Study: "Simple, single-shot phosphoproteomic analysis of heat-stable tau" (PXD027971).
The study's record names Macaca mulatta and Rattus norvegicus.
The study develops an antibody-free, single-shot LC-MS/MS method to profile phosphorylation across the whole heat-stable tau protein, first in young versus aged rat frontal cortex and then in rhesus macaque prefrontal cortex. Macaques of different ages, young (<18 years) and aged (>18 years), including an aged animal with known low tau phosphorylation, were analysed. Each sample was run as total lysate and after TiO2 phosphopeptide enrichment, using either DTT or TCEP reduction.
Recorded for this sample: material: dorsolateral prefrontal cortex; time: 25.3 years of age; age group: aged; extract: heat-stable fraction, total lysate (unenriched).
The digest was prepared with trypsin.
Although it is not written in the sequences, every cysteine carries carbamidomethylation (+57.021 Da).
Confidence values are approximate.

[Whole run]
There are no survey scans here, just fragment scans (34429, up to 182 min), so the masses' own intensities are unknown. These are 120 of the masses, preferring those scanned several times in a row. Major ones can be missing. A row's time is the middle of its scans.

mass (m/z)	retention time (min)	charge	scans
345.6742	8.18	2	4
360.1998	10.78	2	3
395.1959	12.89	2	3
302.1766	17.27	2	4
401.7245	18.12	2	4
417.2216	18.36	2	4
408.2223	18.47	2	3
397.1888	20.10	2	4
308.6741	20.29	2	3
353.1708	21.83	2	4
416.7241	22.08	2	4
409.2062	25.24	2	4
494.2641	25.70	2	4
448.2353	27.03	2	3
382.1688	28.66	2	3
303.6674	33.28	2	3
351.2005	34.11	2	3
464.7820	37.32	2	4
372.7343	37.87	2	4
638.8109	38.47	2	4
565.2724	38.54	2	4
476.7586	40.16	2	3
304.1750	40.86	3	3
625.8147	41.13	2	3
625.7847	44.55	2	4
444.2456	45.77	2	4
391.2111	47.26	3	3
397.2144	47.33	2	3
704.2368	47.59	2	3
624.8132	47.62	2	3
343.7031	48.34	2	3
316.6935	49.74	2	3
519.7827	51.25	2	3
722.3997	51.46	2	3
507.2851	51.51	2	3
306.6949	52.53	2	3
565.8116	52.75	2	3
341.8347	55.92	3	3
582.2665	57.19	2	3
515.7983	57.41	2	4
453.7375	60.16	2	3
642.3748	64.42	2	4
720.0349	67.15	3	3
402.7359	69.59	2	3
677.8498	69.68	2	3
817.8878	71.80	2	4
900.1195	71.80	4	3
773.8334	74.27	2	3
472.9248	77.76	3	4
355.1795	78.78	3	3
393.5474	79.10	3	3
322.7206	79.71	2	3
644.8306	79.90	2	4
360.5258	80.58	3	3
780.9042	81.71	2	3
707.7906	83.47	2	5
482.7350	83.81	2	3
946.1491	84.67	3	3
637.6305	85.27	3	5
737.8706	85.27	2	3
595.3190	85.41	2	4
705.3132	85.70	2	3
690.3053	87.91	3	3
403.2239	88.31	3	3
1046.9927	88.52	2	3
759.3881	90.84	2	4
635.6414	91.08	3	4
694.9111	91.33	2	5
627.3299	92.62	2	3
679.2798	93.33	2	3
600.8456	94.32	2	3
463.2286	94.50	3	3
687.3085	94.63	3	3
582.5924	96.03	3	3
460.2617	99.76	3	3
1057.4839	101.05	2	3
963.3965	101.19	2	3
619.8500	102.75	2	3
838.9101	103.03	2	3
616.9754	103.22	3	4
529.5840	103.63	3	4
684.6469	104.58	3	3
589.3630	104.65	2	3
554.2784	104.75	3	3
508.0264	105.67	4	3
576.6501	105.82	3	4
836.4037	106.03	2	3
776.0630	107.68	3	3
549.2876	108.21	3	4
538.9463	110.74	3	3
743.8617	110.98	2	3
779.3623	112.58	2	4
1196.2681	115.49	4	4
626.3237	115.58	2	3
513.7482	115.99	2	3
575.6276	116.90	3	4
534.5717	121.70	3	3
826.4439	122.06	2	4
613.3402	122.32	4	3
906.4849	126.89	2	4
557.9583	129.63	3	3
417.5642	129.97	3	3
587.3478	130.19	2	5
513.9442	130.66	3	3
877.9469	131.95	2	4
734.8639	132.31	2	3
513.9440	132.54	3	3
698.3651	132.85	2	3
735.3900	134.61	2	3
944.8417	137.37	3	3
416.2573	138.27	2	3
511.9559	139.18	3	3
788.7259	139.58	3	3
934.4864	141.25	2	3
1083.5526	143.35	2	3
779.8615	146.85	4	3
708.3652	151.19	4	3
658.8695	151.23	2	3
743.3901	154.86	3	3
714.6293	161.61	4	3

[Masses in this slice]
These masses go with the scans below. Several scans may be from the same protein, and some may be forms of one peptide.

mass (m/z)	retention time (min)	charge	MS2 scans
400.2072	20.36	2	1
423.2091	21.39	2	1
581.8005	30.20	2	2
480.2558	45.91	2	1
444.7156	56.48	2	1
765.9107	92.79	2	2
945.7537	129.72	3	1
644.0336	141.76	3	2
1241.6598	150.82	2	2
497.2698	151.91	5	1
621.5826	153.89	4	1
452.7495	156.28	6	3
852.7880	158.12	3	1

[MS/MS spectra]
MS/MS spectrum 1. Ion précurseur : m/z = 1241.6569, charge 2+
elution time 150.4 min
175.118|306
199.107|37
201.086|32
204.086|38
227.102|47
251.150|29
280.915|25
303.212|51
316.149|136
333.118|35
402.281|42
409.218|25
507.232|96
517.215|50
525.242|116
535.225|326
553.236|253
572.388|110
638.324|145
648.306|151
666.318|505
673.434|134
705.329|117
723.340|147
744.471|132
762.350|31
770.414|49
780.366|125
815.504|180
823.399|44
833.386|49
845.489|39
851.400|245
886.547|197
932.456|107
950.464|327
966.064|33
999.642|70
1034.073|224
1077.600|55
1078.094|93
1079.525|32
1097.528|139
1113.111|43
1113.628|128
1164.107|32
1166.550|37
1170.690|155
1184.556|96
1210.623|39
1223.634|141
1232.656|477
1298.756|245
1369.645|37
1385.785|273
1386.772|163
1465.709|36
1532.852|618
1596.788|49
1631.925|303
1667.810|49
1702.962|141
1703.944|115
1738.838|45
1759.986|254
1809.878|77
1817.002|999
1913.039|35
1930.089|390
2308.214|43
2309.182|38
Matches:
1. EQASHLGGAVFSGAGNIAAATGLVKR | 0.99
Assigned peaks: 175.118 y(1)+ | 303.212 y(2)+ | 402.281 y(3)+ | 572.388 y(5)+ | 673.434 y(6)+ | 744.471 y(7)+ | 815.504 y(8)+ | 886.547 y(9)+ | 999.642 y(10)+ | 1170.690 y(12)+ | 1298.756 y(14)+ | 1385.785 y(15)+ | 1532.852 y(16)+ | 1631.925 y(17)+ | 1702.962 y(18)+ | 1759.986 y(19)+ | 1817.002 y(20)+ | 1930.089 y(21)+ | 1034.073 y(22)++ | 1077.600 y(23)++ | 1113.111 y(24)++ | 553.236 b(5)+ | 666.318 b(6)+ | 723.340 b(7)+ | 780.366 b(8)+ | 851.400 b(9)+ | 950.464 b(10)+ | 1097.528 b(11)+ | 1184.556 b(12)+ | 1369.645 b(15)+ | 1596.788 b(17)+ | 1667.810 b(18)+ | 1738.838 b(19)+ | 1809.878 b(20)+ | 2308.214 b(25)+ | 1913.039 y(21)-NH3+ | 535.225 b(5)-H2O+ | 648.306 b(6)-H2O+ | 705.329 b(7)-H2O+ | 762.350 b(8)-H2O+ | 833.386 b(9)-H2O+ | 932.456 b(10)-H2O+ | 1079.525 b(11)-H2O+ | 1166.550 b(12)-H2O+ | 525.242 a(5)+ | 638.324 a(6)+ | 823.399 a(9)+ | 1232.656 p-H2O++ | 251.150 internal-HL | 409.218 internal-ASHL | 1078.094 y(23)++ 13C

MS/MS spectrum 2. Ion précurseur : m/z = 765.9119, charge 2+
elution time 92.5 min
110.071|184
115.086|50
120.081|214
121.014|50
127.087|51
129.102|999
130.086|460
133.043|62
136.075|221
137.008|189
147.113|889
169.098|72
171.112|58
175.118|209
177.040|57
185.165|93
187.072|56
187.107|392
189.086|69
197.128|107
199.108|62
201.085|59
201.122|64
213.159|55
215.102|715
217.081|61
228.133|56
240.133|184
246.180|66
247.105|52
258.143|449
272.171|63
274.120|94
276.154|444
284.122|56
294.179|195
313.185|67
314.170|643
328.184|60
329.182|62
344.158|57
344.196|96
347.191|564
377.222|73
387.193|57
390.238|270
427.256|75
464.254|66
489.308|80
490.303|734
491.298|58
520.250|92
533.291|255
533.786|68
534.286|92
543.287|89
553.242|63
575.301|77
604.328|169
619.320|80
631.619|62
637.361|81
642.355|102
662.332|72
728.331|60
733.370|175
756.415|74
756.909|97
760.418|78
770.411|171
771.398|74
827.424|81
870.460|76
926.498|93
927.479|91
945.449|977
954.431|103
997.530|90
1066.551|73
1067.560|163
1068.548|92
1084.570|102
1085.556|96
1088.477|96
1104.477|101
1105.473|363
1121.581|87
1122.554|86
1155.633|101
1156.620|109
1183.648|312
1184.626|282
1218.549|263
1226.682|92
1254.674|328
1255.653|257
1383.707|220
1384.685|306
Matches:
1. TREGVVQGVASVAEK as its M+1 isotope | 0.90
Assigned peaks: 147.113 y(1)+ | 276.154 y(2)+ | 347.191 y(3)+ | 533.291 y(5)+ | 604.328 y(6)+ | 760.418 y(8)+ | 387.193 b(3)+ | 543.287 b(5)+ | 642.355 b(6)+ | 770.411 b(7)+ | 827.424 b(8)+ | 926.498 b(9)+ | 997.530 b(10)+ | 1084.570 b(11)+ | 1183.648 b(12)+ | 1254.674 b(13)+ | 1383.707 b(14)+ | 129.102 y(1)-H2O+ | 130.086 y(1)-NH3+ | 258.143 y(2)-H2O+ | 329.182 y(3)-H2O+ | 870.460 y(9)-H2O+ | 1255.653 y(13)-NH3+ | 1066.551 b(11)-H2O+ | 533.786 b(11)-H2O++ | 619.320 b(13)-NH3++ | 1226.682 a(13)+ | 756.415 p-H2O++ | 756.909 p-NH3++ | 228.133 internal-GVA | 534.286 b(11)-H2O++ 13C | 1067.560 b(11)-H2O+ 13C

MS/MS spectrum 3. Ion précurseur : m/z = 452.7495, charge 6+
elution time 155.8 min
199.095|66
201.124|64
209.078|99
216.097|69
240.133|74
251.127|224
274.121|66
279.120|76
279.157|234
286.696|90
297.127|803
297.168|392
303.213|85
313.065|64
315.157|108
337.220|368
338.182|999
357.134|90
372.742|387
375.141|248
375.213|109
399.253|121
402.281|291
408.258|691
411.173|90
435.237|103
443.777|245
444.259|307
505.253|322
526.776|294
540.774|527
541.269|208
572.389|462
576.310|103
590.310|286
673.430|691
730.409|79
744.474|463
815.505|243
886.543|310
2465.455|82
Against scan 1, the neutral mass is about 229.15 Da heavier. Shared peaks include that scan's y(2)+, y(3)+, y(5)+, y(6)+, y(7)+, y(8)+ and y(9)+.
Matches:
1. TKEQASHLGGAVFSGAGNIAAATGLVKR | 0.90
Assigned peaks: 303.213 y(2)+ | 402.281 y(3)+ | 572.389 y(5)+ | 286.696 y(5)++ | 673.430 y(6)+ | 337.220 y(6)++ | 744.474 y(7)+ | 372.742 y(7)++ | 815.505 y(8)+ | 408.258 y(8)++ | 886.543 y(9)+ | 443.777 y(9)++ | 505.253 b(10)++ | 540.774 b(11)++ | 590.310 b(12)++ | 399.253 y(8)-H2O++ | 541.269 b(5)-NH3+ | 216.097 internal-SGA | 338.182 internal-SHL

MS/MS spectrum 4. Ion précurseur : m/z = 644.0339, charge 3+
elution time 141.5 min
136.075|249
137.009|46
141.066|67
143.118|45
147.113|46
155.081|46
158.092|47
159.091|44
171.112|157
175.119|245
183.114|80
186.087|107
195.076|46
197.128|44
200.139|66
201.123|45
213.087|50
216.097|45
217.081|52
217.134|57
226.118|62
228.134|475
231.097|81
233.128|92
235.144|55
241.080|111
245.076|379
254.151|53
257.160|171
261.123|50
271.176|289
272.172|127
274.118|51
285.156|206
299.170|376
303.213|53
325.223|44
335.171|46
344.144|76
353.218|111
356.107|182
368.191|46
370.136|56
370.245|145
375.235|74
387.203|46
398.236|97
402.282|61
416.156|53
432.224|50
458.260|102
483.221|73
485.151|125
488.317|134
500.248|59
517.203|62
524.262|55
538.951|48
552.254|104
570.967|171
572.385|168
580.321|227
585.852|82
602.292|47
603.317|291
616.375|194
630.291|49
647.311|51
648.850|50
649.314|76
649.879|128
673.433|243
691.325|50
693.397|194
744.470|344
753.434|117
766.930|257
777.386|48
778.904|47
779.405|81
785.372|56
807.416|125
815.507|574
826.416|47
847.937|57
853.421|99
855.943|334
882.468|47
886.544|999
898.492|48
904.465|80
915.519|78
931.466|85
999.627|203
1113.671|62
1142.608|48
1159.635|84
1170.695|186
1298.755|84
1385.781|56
Relative to scan 1, the neutral mass is about 552.22 Da lighter. Recurring here: that scan's y(6)+, y(7)+, y(8)+, y(9)+, y(10)+, y(12)+, y(14)+ and y(15)+. Shifted by that mass: that scan's b(10)+ to 398.236 (b(5)+ here).
Matches:
1. LGGAVFSGAGNIAAATGLVKR | 0.99
Assigned peaks: 175.119 y(1)+ | 303.213 y(2)+ | 402.282 y(3)+ | 572.385 y(5)+ | 673.433 y(6)+ | 744.470 y(7)+ | 815.507 y(8)+ | 886.544 y(9)+ | 999.627 y(10)+ | 1113.671 y(11)+ | 1170.695 y(12)+ | 585.852 y(12)++ | 1298.755 y(14)+ | 649.879 y(14)++ | 1385.781 y(15)+ | 693.397 y(15)++ | 766.930 y(16)++ | 171.112 b(2)+ | 228.134 b(3)+ | 299.170 b(4)+ | 398.236 b(5)+ | 931.466 b(11)+ | 158.092 y(1)-NH3+ | 143.118 a(2)+ | 200.139 a(3)+ | 271.176 a(4)+ | 370.245 a(5)+ | 186.087 internal-GGA | 216.097 internal-SGA | 285.156 internal-GNI

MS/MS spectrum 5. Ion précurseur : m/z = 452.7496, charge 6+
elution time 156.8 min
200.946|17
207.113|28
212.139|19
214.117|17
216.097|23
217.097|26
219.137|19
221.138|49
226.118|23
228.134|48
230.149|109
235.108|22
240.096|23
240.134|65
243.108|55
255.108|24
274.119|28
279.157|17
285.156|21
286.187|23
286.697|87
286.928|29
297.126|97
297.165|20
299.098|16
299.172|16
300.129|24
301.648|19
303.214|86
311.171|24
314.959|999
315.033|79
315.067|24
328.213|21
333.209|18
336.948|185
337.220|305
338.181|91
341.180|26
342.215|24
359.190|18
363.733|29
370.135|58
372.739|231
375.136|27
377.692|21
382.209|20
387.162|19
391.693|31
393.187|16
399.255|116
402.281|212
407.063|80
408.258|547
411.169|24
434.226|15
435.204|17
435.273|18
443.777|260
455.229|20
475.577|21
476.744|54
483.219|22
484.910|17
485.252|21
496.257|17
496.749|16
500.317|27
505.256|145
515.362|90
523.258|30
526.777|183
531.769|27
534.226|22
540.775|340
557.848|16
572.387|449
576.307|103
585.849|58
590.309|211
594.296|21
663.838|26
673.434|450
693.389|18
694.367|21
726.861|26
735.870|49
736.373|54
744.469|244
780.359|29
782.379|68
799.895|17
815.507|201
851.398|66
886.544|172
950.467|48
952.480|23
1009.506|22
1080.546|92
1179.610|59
Same precursor as scan 3. Shared peaks include scan 3's y(6)+, y(6)++, y(7)+, y(7)++, y(8)+, y(8)++, y(9)+ and y(9)++.
Matches:
1. TKEQASHLGGAVFSGAGNIAAATGLVKR | 0.99
Assigned peaks: 303.214 y(2)+ | 402.281 y(3)+ | 515.362 y(4)+ | 572.387 y(5)+ | 286.697 y(5)++ | 673.434 y(6)+ | 337.220 y(6)++ | 744.469 y(7)+ | 372.739 y(7)++ | 815.507 y(8)+ | 408.258 y(8)++ | 886.544 y(9)+ | 443.777 y(9)++ | 500.317 y(10)++ | 585.849 y(12)++ | 693.389 y(15)++ | 230.149 b(2)+ | 359.190 b(3)+ | 782.379 b(7)+ | 391.693 b(7)++ | 952.480 b(9)+ | 476.744 b(9)++ | 1009.506 b(10)+ | 505.256 b(10)++ | 1080.546 b(11)+ | 540.775 b(11)++ | 1179.610 b(12)+ | 590.309 b(12)++ | 663.838 b(13)++ | 735.870 b(15)++ | 799.895 b(17)++ | 286.187 y(2)-NH3+ | 328.213 y(6)-H2O++ | 363.733 y(7)-H2O++ | 399.255 y(8)-H2O++ | 212.139 b(2)-H2O+ | 341.180 b(3)-H2O+ | 531.769 b(11)-H2O++ | 726.861 b(15)-H2O++ | 207.113 internal-FS-CO | 214.117 internal-AAA | 216.097 internal-SGA | 217.097 internal-FS-H2O | 228.134 internal-NI | 235.108 internal-FS | 243.108 internal-AGN | 285.156 internal-GNI | 299.172 internal-NIA | 300.129 internal-GAGN | 338.181 internal-SHL | 736.373 b(15)++ 13C

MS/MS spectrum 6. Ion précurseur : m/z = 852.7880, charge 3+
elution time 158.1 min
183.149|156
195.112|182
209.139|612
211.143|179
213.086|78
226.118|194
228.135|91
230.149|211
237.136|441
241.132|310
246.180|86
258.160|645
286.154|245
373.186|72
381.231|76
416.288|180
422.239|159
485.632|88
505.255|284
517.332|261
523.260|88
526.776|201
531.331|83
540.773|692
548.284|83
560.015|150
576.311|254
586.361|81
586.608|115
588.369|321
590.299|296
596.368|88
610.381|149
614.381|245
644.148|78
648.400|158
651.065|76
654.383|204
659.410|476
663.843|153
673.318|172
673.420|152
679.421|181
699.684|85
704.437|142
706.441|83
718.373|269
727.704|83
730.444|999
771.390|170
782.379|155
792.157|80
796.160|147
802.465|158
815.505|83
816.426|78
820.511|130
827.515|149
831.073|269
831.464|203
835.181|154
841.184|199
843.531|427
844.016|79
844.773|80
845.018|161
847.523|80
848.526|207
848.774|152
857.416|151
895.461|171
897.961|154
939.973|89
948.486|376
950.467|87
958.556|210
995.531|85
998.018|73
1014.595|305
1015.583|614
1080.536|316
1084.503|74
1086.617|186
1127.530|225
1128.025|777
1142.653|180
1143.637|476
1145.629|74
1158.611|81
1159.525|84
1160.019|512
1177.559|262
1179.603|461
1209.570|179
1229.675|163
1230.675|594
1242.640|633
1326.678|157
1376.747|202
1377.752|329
Compared with scan 3, this peptide measures about 155.11 Da lighter. Recurring here: that scan's b(10)++, b(11)++ and b(12)++.
Matches:
1. TKEQASHLGGAVFSGAGN[Deamidated]IAAATGLVK | 0.99
Assigned peaks: 246.180 y(2)+ | 416.288 y(4)+ | 517.332 y(5)+ | 588.369 y(6)+ | 659.410 y(7)+ | 730.444 y(8)+ | 843.531 y(9)+ | 958.556 y(10)+ | 1015.583 y(11)+ | 1086.617 y(12)+ | 1143.637 y(13)+ | 1230.675 y(14)+ | 1377.752 y(15)+ | 230.149 b(2)+ | 782.379 b(7)+ | 895.461 b(8)+ | 505.255 b(10)++ | 1080.536 b(11)+ | 540.773 b(11)++ | 1179.603 b(12)+ | 590.299 b(12)++ | 1326.678 b(13)+ | 663.843 b(13)++ | 771.390 b(16)++ | 857.416 b(18)++ | 228.135 internal-LGG

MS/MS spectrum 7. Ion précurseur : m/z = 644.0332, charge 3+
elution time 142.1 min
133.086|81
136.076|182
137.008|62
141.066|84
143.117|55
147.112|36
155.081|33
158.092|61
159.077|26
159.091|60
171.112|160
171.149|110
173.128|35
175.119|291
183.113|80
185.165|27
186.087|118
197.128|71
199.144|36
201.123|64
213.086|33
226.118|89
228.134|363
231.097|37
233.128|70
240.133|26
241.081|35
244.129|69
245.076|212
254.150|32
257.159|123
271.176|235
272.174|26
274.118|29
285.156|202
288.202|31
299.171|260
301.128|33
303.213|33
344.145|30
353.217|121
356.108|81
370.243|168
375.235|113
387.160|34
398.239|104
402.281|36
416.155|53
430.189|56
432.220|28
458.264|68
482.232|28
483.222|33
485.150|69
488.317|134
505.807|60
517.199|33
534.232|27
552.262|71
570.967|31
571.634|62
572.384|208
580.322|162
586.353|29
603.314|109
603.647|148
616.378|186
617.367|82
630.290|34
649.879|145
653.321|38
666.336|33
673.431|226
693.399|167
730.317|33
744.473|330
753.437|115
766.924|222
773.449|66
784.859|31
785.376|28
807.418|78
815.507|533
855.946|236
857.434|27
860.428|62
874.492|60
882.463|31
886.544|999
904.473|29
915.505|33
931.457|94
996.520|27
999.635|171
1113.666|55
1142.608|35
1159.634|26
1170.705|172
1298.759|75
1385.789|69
Same precursor as scan 4. The peaks in common include scan 4's y(10)+, y(11)+, y(12)+, y(14)+, y(14)++, y(15)+, y(15)++ and y(16)++.
Matches:
1. LGGAVFSGAGNIAAATGLVKR | 0.99
Assigned peaks: 175.119 y(1)+ | 303.213 y(2)+ | 402.281 y(3)+ | 572.384 y(5)+ | 673.431 y(6)+ | 744.473 y(7)+ | 815.507 y(8)+ | 886.544 y(9)+ | 999.635 y(10)+ | 1113.666 y(11)+ | 1170.705 y(12)+ | 1298.759 y(14)+ | 649.879 y(14)++ | 1385.789 y(15)+ | 693.399 y(15)++ | 766.924 y(16)++ | 171.112 b(2)+ | 228.134 b(3)+ | 299.171 b(4)+ | 398.239 b(5)+ | 931.457 b(11)+ | 158.092 y(1)-NH3+ | 143.117 a(2)+ | 271.176 a(4)+ | 370.243 a(5)+ | 141.066 internal-TG-H2O | 159.077 internal-TG | 186.087 internal-GGA | 226.118 internal-AAT-H2O | 244.129 internal-AAT | 285.156 internal-GNI

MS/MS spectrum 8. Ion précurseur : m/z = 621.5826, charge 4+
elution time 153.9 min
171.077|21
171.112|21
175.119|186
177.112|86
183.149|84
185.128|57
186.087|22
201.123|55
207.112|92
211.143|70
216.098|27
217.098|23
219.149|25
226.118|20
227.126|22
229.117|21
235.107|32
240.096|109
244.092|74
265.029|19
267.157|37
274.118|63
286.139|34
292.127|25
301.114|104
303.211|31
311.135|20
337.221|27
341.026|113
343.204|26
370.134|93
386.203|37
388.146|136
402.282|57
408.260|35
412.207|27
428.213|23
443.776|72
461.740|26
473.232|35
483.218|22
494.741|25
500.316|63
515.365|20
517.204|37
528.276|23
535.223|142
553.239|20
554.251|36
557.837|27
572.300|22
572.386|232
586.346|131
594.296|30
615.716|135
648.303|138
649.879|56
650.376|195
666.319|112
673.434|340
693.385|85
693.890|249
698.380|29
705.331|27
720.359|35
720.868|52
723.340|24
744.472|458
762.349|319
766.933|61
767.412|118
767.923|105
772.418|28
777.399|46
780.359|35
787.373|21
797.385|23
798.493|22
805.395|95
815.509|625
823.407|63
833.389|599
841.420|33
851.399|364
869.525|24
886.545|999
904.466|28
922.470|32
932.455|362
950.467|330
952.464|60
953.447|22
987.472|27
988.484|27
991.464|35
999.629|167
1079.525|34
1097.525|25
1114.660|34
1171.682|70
Against scan 1, this peptide measures about 1.00 Da heavier. Shared peaks include scan 1's y(2)+, y(3)+, y(5)+, y(6)+, y(7)+, y(8)+, y(9)+ and y(10)+. Shifted by that mass: that scan's y(12)+ to 1171.682.
Matches:
1. EQASHLGGAVFSGAGN[Deamidated]IAAATGLVKR | 0.99
Assigned peaks: 175.119 y(1)+ | 303.211 y(2)+ | 402.282 y(3)+ | 515.365 y(4)+ | 572.386 y(5)+ | 673.434 y(6)+ | 337.221 y(6)++ | 744.472 y(7)+ | 815.509 y(8)+ | 408.260 y(8)++ | 886.545 y(9)+ | 443.776 y(9)++ | 999.629 y(10)+ | 500.316 y(10)++ | 1114.660 y(11)+ | 557.837 y(11)++ | 1171.682 y(12)+ | 586.346 y(12)++ | 650.376 y(14)++ | 693.890 y(15)++ | 767.412 y(16)++ | 553.239 b(5)+ | 666.319 b(6)+ | 723.340 b(7)+ | 780.359 b(8)+ | 851.399 b(9)+ | 950.467 b(10)+ | 1097.525 b(11)+ | 869.525 y(9)-NH3+ | 240.096 b(2)-H2O+ | 311.135 b(3)-H2O+ | 535.223 b(5)-H2O+ | 648.303 b(6)-H2O+ | 705.331 b(7)-H2O+ | 762.349 b(8)-H2O+ | 833.389 b(9)-H2O+ | 932.455 b(10)-H2O+ | 1079.525 b(11)-H2O+ | 823.407 a(9)+ | 922.470 a(10)+ | 171.112 internal-LG | 185.128 internal-IA | 186.087 internal-GGA | 201.123 internal-N[Deamidated]I-CO | 207.112 internal-FS-CO | 216.098 internal-SGA | 217.098 internal-FS-H2O | 229.117 internal-N[Deamidated]I | 235.107 internal-FS | 244.092 internal-AGN[Deamidated] | 274.118 internal-FSG-H2O | 286.139 internal-GN[Deamidated]I | 292.127 internal-FSG | 301.114 internal-GAGN[Deamidated]

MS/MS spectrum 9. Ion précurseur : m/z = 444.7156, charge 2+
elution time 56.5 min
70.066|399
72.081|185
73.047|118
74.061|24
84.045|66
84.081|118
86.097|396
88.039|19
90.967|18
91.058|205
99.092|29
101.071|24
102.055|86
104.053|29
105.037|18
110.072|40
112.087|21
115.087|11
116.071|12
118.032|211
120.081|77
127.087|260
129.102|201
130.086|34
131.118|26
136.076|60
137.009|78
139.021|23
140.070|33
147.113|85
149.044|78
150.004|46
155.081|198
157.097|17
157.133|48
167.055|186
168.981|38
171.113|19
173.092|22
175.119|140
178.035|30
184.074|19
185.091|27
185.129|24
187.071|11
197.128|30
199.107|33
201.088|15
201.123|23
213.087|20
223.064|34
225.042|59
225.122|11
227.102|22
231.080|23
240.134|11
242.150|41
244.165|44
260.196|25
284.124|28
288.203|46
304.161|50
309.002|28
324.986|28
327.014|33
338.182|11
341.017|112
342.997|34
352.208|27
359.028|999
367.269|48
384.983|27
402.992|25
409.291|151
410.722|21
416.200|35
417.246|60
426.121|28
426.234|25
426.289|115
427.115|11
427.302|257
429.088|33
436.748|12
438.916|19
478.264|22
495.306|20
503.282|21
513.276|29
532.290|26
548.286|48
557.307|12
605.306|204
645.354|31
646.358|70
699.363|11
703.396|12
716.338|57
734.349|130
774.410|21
Matches:
1. GPEGMLER | 0.99
Assigned peaks: 175.119 y(1)+ | 304.161 y(2)+ | 417.246 y(3)+ | 548.286 y(4)+ | 605.306 y(5)+ | 734.349 y(6)+ | 416.200 y(7)++ | 155.081 b(2)+ | 284.124 b(3)+ | 716.338 y(6)-H2O+ | 127.087 a(2)+ | 70.066 Imm-P | 84.045 Imm-E-H2O | 86.097 Imm-L/I | 102.055 Imm-E | 104.053 Imm-M | 112.087 Imm-R-NH3

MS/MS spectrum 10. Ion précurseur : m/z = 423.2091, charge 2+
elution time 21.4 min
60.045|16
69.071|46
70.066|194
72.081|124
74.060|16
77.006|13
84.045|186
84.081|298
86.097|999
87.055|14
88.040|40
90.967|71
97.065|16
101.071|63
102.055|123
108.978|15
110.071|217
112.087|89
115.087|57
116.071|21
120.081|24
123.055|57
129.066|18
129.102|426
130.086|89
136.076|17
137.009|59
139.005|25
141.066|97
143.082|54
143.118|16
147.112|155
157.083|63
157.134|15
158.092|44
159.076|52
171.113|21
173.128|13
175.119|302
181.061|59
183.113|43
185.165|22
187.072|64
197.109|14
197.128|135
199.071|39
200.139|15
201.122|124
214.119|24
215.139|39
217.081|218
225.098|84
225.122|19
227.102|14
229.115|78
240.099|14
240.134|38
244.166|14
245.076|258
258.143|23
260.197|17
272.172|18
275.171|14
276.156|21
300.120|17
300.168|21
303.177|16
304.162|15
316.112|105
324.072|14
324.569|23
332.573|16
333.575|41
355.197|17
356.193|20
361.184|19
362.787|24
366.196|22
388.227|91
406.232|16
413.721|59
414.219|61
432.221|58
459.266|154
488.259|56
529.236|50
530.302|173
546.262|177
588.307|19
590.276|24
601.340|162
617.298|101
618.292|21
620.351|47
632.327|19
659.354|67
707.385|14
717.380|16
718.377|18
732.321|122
Matches:
1. DEAAAAAAR | 0.99
Assigned peaks: 175.119 y(1)+ | 388.227 y(4)+ | 459.266 y(5)+ | 530.302 y(6)+ | 601.340 y(7)+ | 245.076 b(2)+ | 316.112 b(3)+ | 158.092 y(1)-NH3+ | 300.168 y(3)-NH3+ | 88.040 a(1)+ | 217.081 a(2)+ | 214.119 internal-AAA | 84.045 Imm-E-H2O | 102.055 Imm-E | 112.087 Imm-R-NH3

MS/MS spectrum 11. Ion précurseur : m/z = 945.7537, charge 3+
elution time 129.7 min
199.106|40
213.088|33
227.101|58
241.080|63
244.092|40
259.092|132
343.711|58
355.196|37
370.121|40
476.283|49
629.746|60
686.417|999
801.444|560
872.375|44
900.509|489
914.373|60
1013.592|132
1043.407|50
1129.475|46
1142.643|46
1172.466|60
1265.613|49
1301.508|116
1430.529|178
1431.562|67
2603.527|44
Matches:
1. MLT[Phospho]GS[Phospho]GDPKEEEEEELVDPLTTVR as its M+1 isotope | 0.90
Assigned peaks: 476.283 y(4)+ | 686.417 y(6)+ | 343.711 y(6)++ | 801.444 y(7)+ | 900.509 y(8)+ | 1013.592 y(9)+ | 1142.643 y(10)+ | 213.088 internal-DP | 241.080 internal-EE-H2O | 259.092 internal-EE | 355.196 internal-PKE

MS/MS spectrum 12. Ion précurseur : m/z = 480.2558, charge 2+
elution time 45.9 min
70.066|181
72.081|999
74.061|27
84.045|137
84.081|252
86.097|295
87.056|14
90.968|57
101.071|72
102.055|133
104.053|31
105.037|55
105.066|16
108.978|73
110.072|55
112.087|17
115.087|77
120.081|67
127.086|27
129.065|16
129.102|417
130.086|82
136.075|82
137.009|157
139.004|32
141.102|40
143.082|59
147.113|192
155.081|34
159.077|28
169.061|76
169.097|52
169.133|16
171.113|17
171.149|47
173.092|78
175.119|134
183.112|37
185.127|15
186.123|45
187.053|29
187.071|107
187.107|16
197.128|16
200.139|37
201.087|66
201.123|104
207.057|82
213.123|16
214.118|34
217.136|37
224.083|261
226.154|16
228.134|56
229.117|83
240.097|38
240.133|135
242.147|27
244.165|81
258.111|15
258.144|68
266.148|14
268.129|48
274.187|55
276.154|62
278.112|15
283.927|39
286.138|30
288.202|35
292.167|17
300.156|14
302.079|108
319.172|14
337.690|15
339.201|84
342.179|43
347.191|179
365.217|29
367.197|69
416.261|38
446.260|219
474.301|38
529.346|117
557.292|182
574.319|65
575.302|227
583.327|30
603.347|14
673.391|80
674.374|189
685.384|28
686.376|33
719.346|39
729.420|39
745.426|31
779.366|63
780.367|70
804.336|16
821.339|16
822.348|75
Matches:
1. EGVVQ[Deamidated]VAEK | 0.99
Assigned peaks: 147.113 y(1)+ | 276.154 y(2)+ | 347.191 y(3)+ | 446.260 y(4)+ | 575.302 y(5)+ | 674.374 y(6)+ | 337.690 y(6)++ | 187.071 b(2)+ | 286.138 b(3)+ | 129.102 y(1)-H2O+ | 130.086 y(1)-NH3+ | 557.292 y(5)-H2O+ | 169.061 b(2)-H2O+ | 268.129 b(3)-H2O+ | 367.197 b(4)-H2O+ | 102.055 a(1)+ | 159.077 a(2)+ | 258.144 a(3)+ | 300.156 internal-Q[Deamidated]VA | 72.081 Imm-V | 84.045 Imm-E-H2O | 84.081 Imm-K-NH3

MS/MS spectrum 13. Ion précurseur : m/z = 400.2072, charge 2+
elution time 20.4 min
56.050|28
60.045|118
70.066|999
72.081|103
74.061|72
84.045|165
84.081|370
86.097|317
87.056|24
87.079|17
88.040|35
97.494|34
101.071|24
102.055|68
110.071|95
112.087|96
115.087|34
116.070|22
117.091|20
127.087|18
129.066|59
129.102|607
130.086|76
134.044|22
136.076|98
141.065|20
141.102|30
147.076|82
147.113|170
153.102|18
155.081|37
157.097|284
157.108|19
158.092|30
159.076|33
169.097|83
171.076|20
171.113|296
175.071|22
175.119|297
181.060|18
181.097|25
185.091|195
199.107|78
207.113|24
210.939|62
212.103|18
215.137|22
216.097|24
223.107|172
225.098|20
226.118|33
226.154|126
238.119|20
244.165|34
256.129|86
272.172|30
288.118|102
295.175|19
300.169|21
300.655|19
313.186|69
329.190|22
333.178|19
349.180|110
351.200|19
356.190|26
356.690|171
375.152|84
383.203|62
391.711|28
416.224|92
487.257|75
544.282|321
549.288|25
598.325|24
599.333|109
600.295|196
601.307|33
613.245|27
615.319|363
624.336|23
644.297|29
Matches:
1. SPAGASGPR | 0.99
Assigned peaks: 175.119 y(1)+ | 272.172 y(2)+ | 329.190 y(3)+ | 416.224 y(4)+ | 487.257 y(5)+ | 544.282 y(6)+ | 615.319 y(7)+ | 356.690 y(8)++ | 185.091 b(2)+ | 256.129 b(3)+ | 157.108 y(1)-H2O+ | 158.092 y(1)-NH3+ | 238.119 b(3)-H2O+ | 60.045 a(1)+ | 157.097 a(2)+ | 216.097 internal-GAS | 226.118 internal-PAG | 70.066 Imm-P | 112.087 Imm-R-NH3

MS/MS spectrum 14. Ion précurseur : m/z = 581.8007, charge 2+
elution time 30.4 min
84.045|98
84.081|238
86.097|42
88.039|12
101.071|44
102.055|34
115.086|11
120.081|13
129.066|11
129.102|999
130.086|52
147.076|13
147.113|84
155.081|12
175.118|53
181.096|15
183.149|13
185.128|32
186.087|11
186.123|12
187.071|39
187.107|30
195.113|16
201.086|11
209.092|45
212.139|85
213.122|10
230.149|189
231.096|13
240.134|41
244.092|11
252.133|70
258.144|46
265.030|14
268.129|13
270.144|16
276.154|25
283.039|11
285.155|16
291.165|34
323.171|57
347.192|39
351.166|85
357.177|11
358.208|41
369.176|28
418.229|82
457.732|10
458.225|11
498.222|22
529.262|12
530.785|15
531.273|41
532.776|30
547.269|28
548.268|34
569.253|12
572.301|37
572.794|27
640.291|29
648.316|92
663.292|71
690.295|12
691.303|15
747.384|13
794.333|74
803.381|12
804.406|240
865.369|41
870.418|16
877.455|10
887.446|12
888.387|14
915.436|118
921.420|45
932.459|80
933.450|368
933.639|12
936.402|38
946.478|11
Matches:
1. TKQ[Deamidated]GVTEAAEK | 0.98
Assigned peaks: 147.113 y(1)+ | 276.154 y(2)+ | 347.192 y(3)+ | 418.229 y(4)+ | 547.269 y(5)+ | 648.316 y(6)+ | 747.384 y(7)+ | 804.406 y(8)+ | 933.450 y(9)+ | 531.273 y(10)++ | 230.149 b(2)+ | 258.144 b(5)++ | 887.446 b(9)+ | 129.102 y(1)-H2O+ | 130.086 y(1)-NH3+ | 529.262 y(5)-H2O+ | 915.436 y(9)-H2O+ | 458.225 y(9)-H2O++ | 212.139 b(2)-H2O+ | 213.122 b(2)-NH3+ | 870.418 b(9)-NH3+ | 572.794 p-H2O++ | 84.045 Imm-E-H2O | 84.081 Imm-K-NH3 | 102.055 Imm-E

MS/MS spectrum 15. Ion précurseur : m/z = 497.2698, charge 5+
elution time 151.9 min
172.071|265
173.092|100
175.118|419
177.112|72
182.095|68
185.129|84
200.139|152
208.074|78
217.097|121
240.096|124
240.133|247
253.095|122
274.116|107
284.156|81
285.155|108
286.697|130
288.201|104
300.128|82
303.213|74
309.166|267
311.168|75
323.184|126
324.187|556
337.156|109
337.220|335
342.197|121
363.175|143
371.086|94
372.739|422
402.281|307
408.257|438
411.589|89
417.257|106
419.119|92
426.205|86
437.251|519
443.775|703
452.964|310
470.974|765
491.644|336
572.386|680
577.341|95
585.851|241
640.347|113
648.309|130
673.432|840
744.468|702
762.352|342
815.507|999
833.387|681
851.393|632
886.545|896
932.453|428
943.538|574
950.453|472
The same neutral mass as scan 1, in a different charge state. Shared peaks include scan 1's y(1)+, y(2)+, y(3)+, y(5)+, y(6)+, y(7)+, y(8)+ and y(9)+.
Matches:
1. EQASHLGGAVFSGAGNIAAATGLVKR | 0.90
Assigned peaks: 175.118 y(1)+ | 303.213 y(2)+ | 402.281 y(3)+ | 572.386 y(5)+ | 286.697 y(5)++ | 673.432 y(6)+ | 337.220 y(6)++ | 744.468 y(7)+ | 372.739 y(7)++ | 815.507 y(8)+ | 408.257 y(8)++ | 886.545 y(9)+ | 443.775 y(9)++ | 585.851 y(12)++ | 851.393 b(9)+ | 426.205 b(9)++ | 577.341 y(12)-NH3++ | 240.096 b(2)-H2O+ | 648.309 b(6)-H2O+ | 762.352 b(8)-H2O+ | 833.387 b(9)-H2O+ | 932.453 b(10)-H2O+ | 172.071 internal-GN | 173.092 internal-AT | 185.129 internal-IA | 285.155 internal-GNI | 300.128 internal-GAGN

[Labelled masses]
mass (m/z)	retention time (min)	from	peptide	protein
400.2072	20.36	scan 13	SPAGASGPR	HABP4
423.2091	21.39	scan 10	DEAAAAAAR	HABP4
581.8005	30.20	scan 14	TKQ[Deamidated]GVTEAAEK	Beta-synuclein (A0A8J8Y699) (or a close relative)
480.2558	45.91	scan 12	EGVVQ[Deamidated]VAEK	a variant or close relative of Beta-synuclein (A0A8J8Y699)
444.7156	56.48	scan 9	GPEGMLER	HABP4
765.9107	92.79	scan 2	TREGVVQGVASVAEK as its M+1 isotope	Beta-synuclein (A0A8J8Y699)
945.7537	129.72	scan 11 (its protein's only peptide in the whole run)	MLT[Phospho]GS[Phospho]GDPKEEEEEELVDPLTTVR as its M+1 isotope	Uqcrh (rests on one peptide)
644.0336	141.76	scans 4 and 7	LGGAVFSGAGNIAAATGLVKR	Beta-synuclein (A0A8J8Y699)
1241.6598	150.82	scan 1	EQASHLGGAVFSGAGNIAAATGLVKR	Beta-synuclein (A0A8J8Y699)
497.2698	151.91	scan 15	EQASHLGGAVFSGAGNIAAATGLVKR	Beta-synuclein (A0A8J8Y699)
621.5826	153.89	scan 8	EQASHLGGAVFSGAGN[Deamidated]IAAATGLVKR	Beta-synuclein (A0A8J8Y699)
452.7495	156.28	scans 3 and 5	TKEQASHLGGAVFSGAGNIAAATGLVKR	Beta-synuclein (A0A8J8Y699)
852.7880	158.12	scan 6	TKEQASHLGGAVFSGAGN[Deamidated]IAAATGLVK	Beta-synuclein (A0A8J8Y699)

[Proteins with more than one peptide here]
- Scans 1, 2, 3, 4, 5, 6, 7, 8, 12, 14 and 15: 7 peptides of Beta-synuclein (EGK_17180, A0A8J8Y699) or of its close relatives.
- Scans 9, 10 and 13: 3 peptides of Hyaluronan binding protein 4 (HABP4, A0A5F7ZB11). These scans cover residues 59-67, 75-83 and 136-143 of its 414 residues.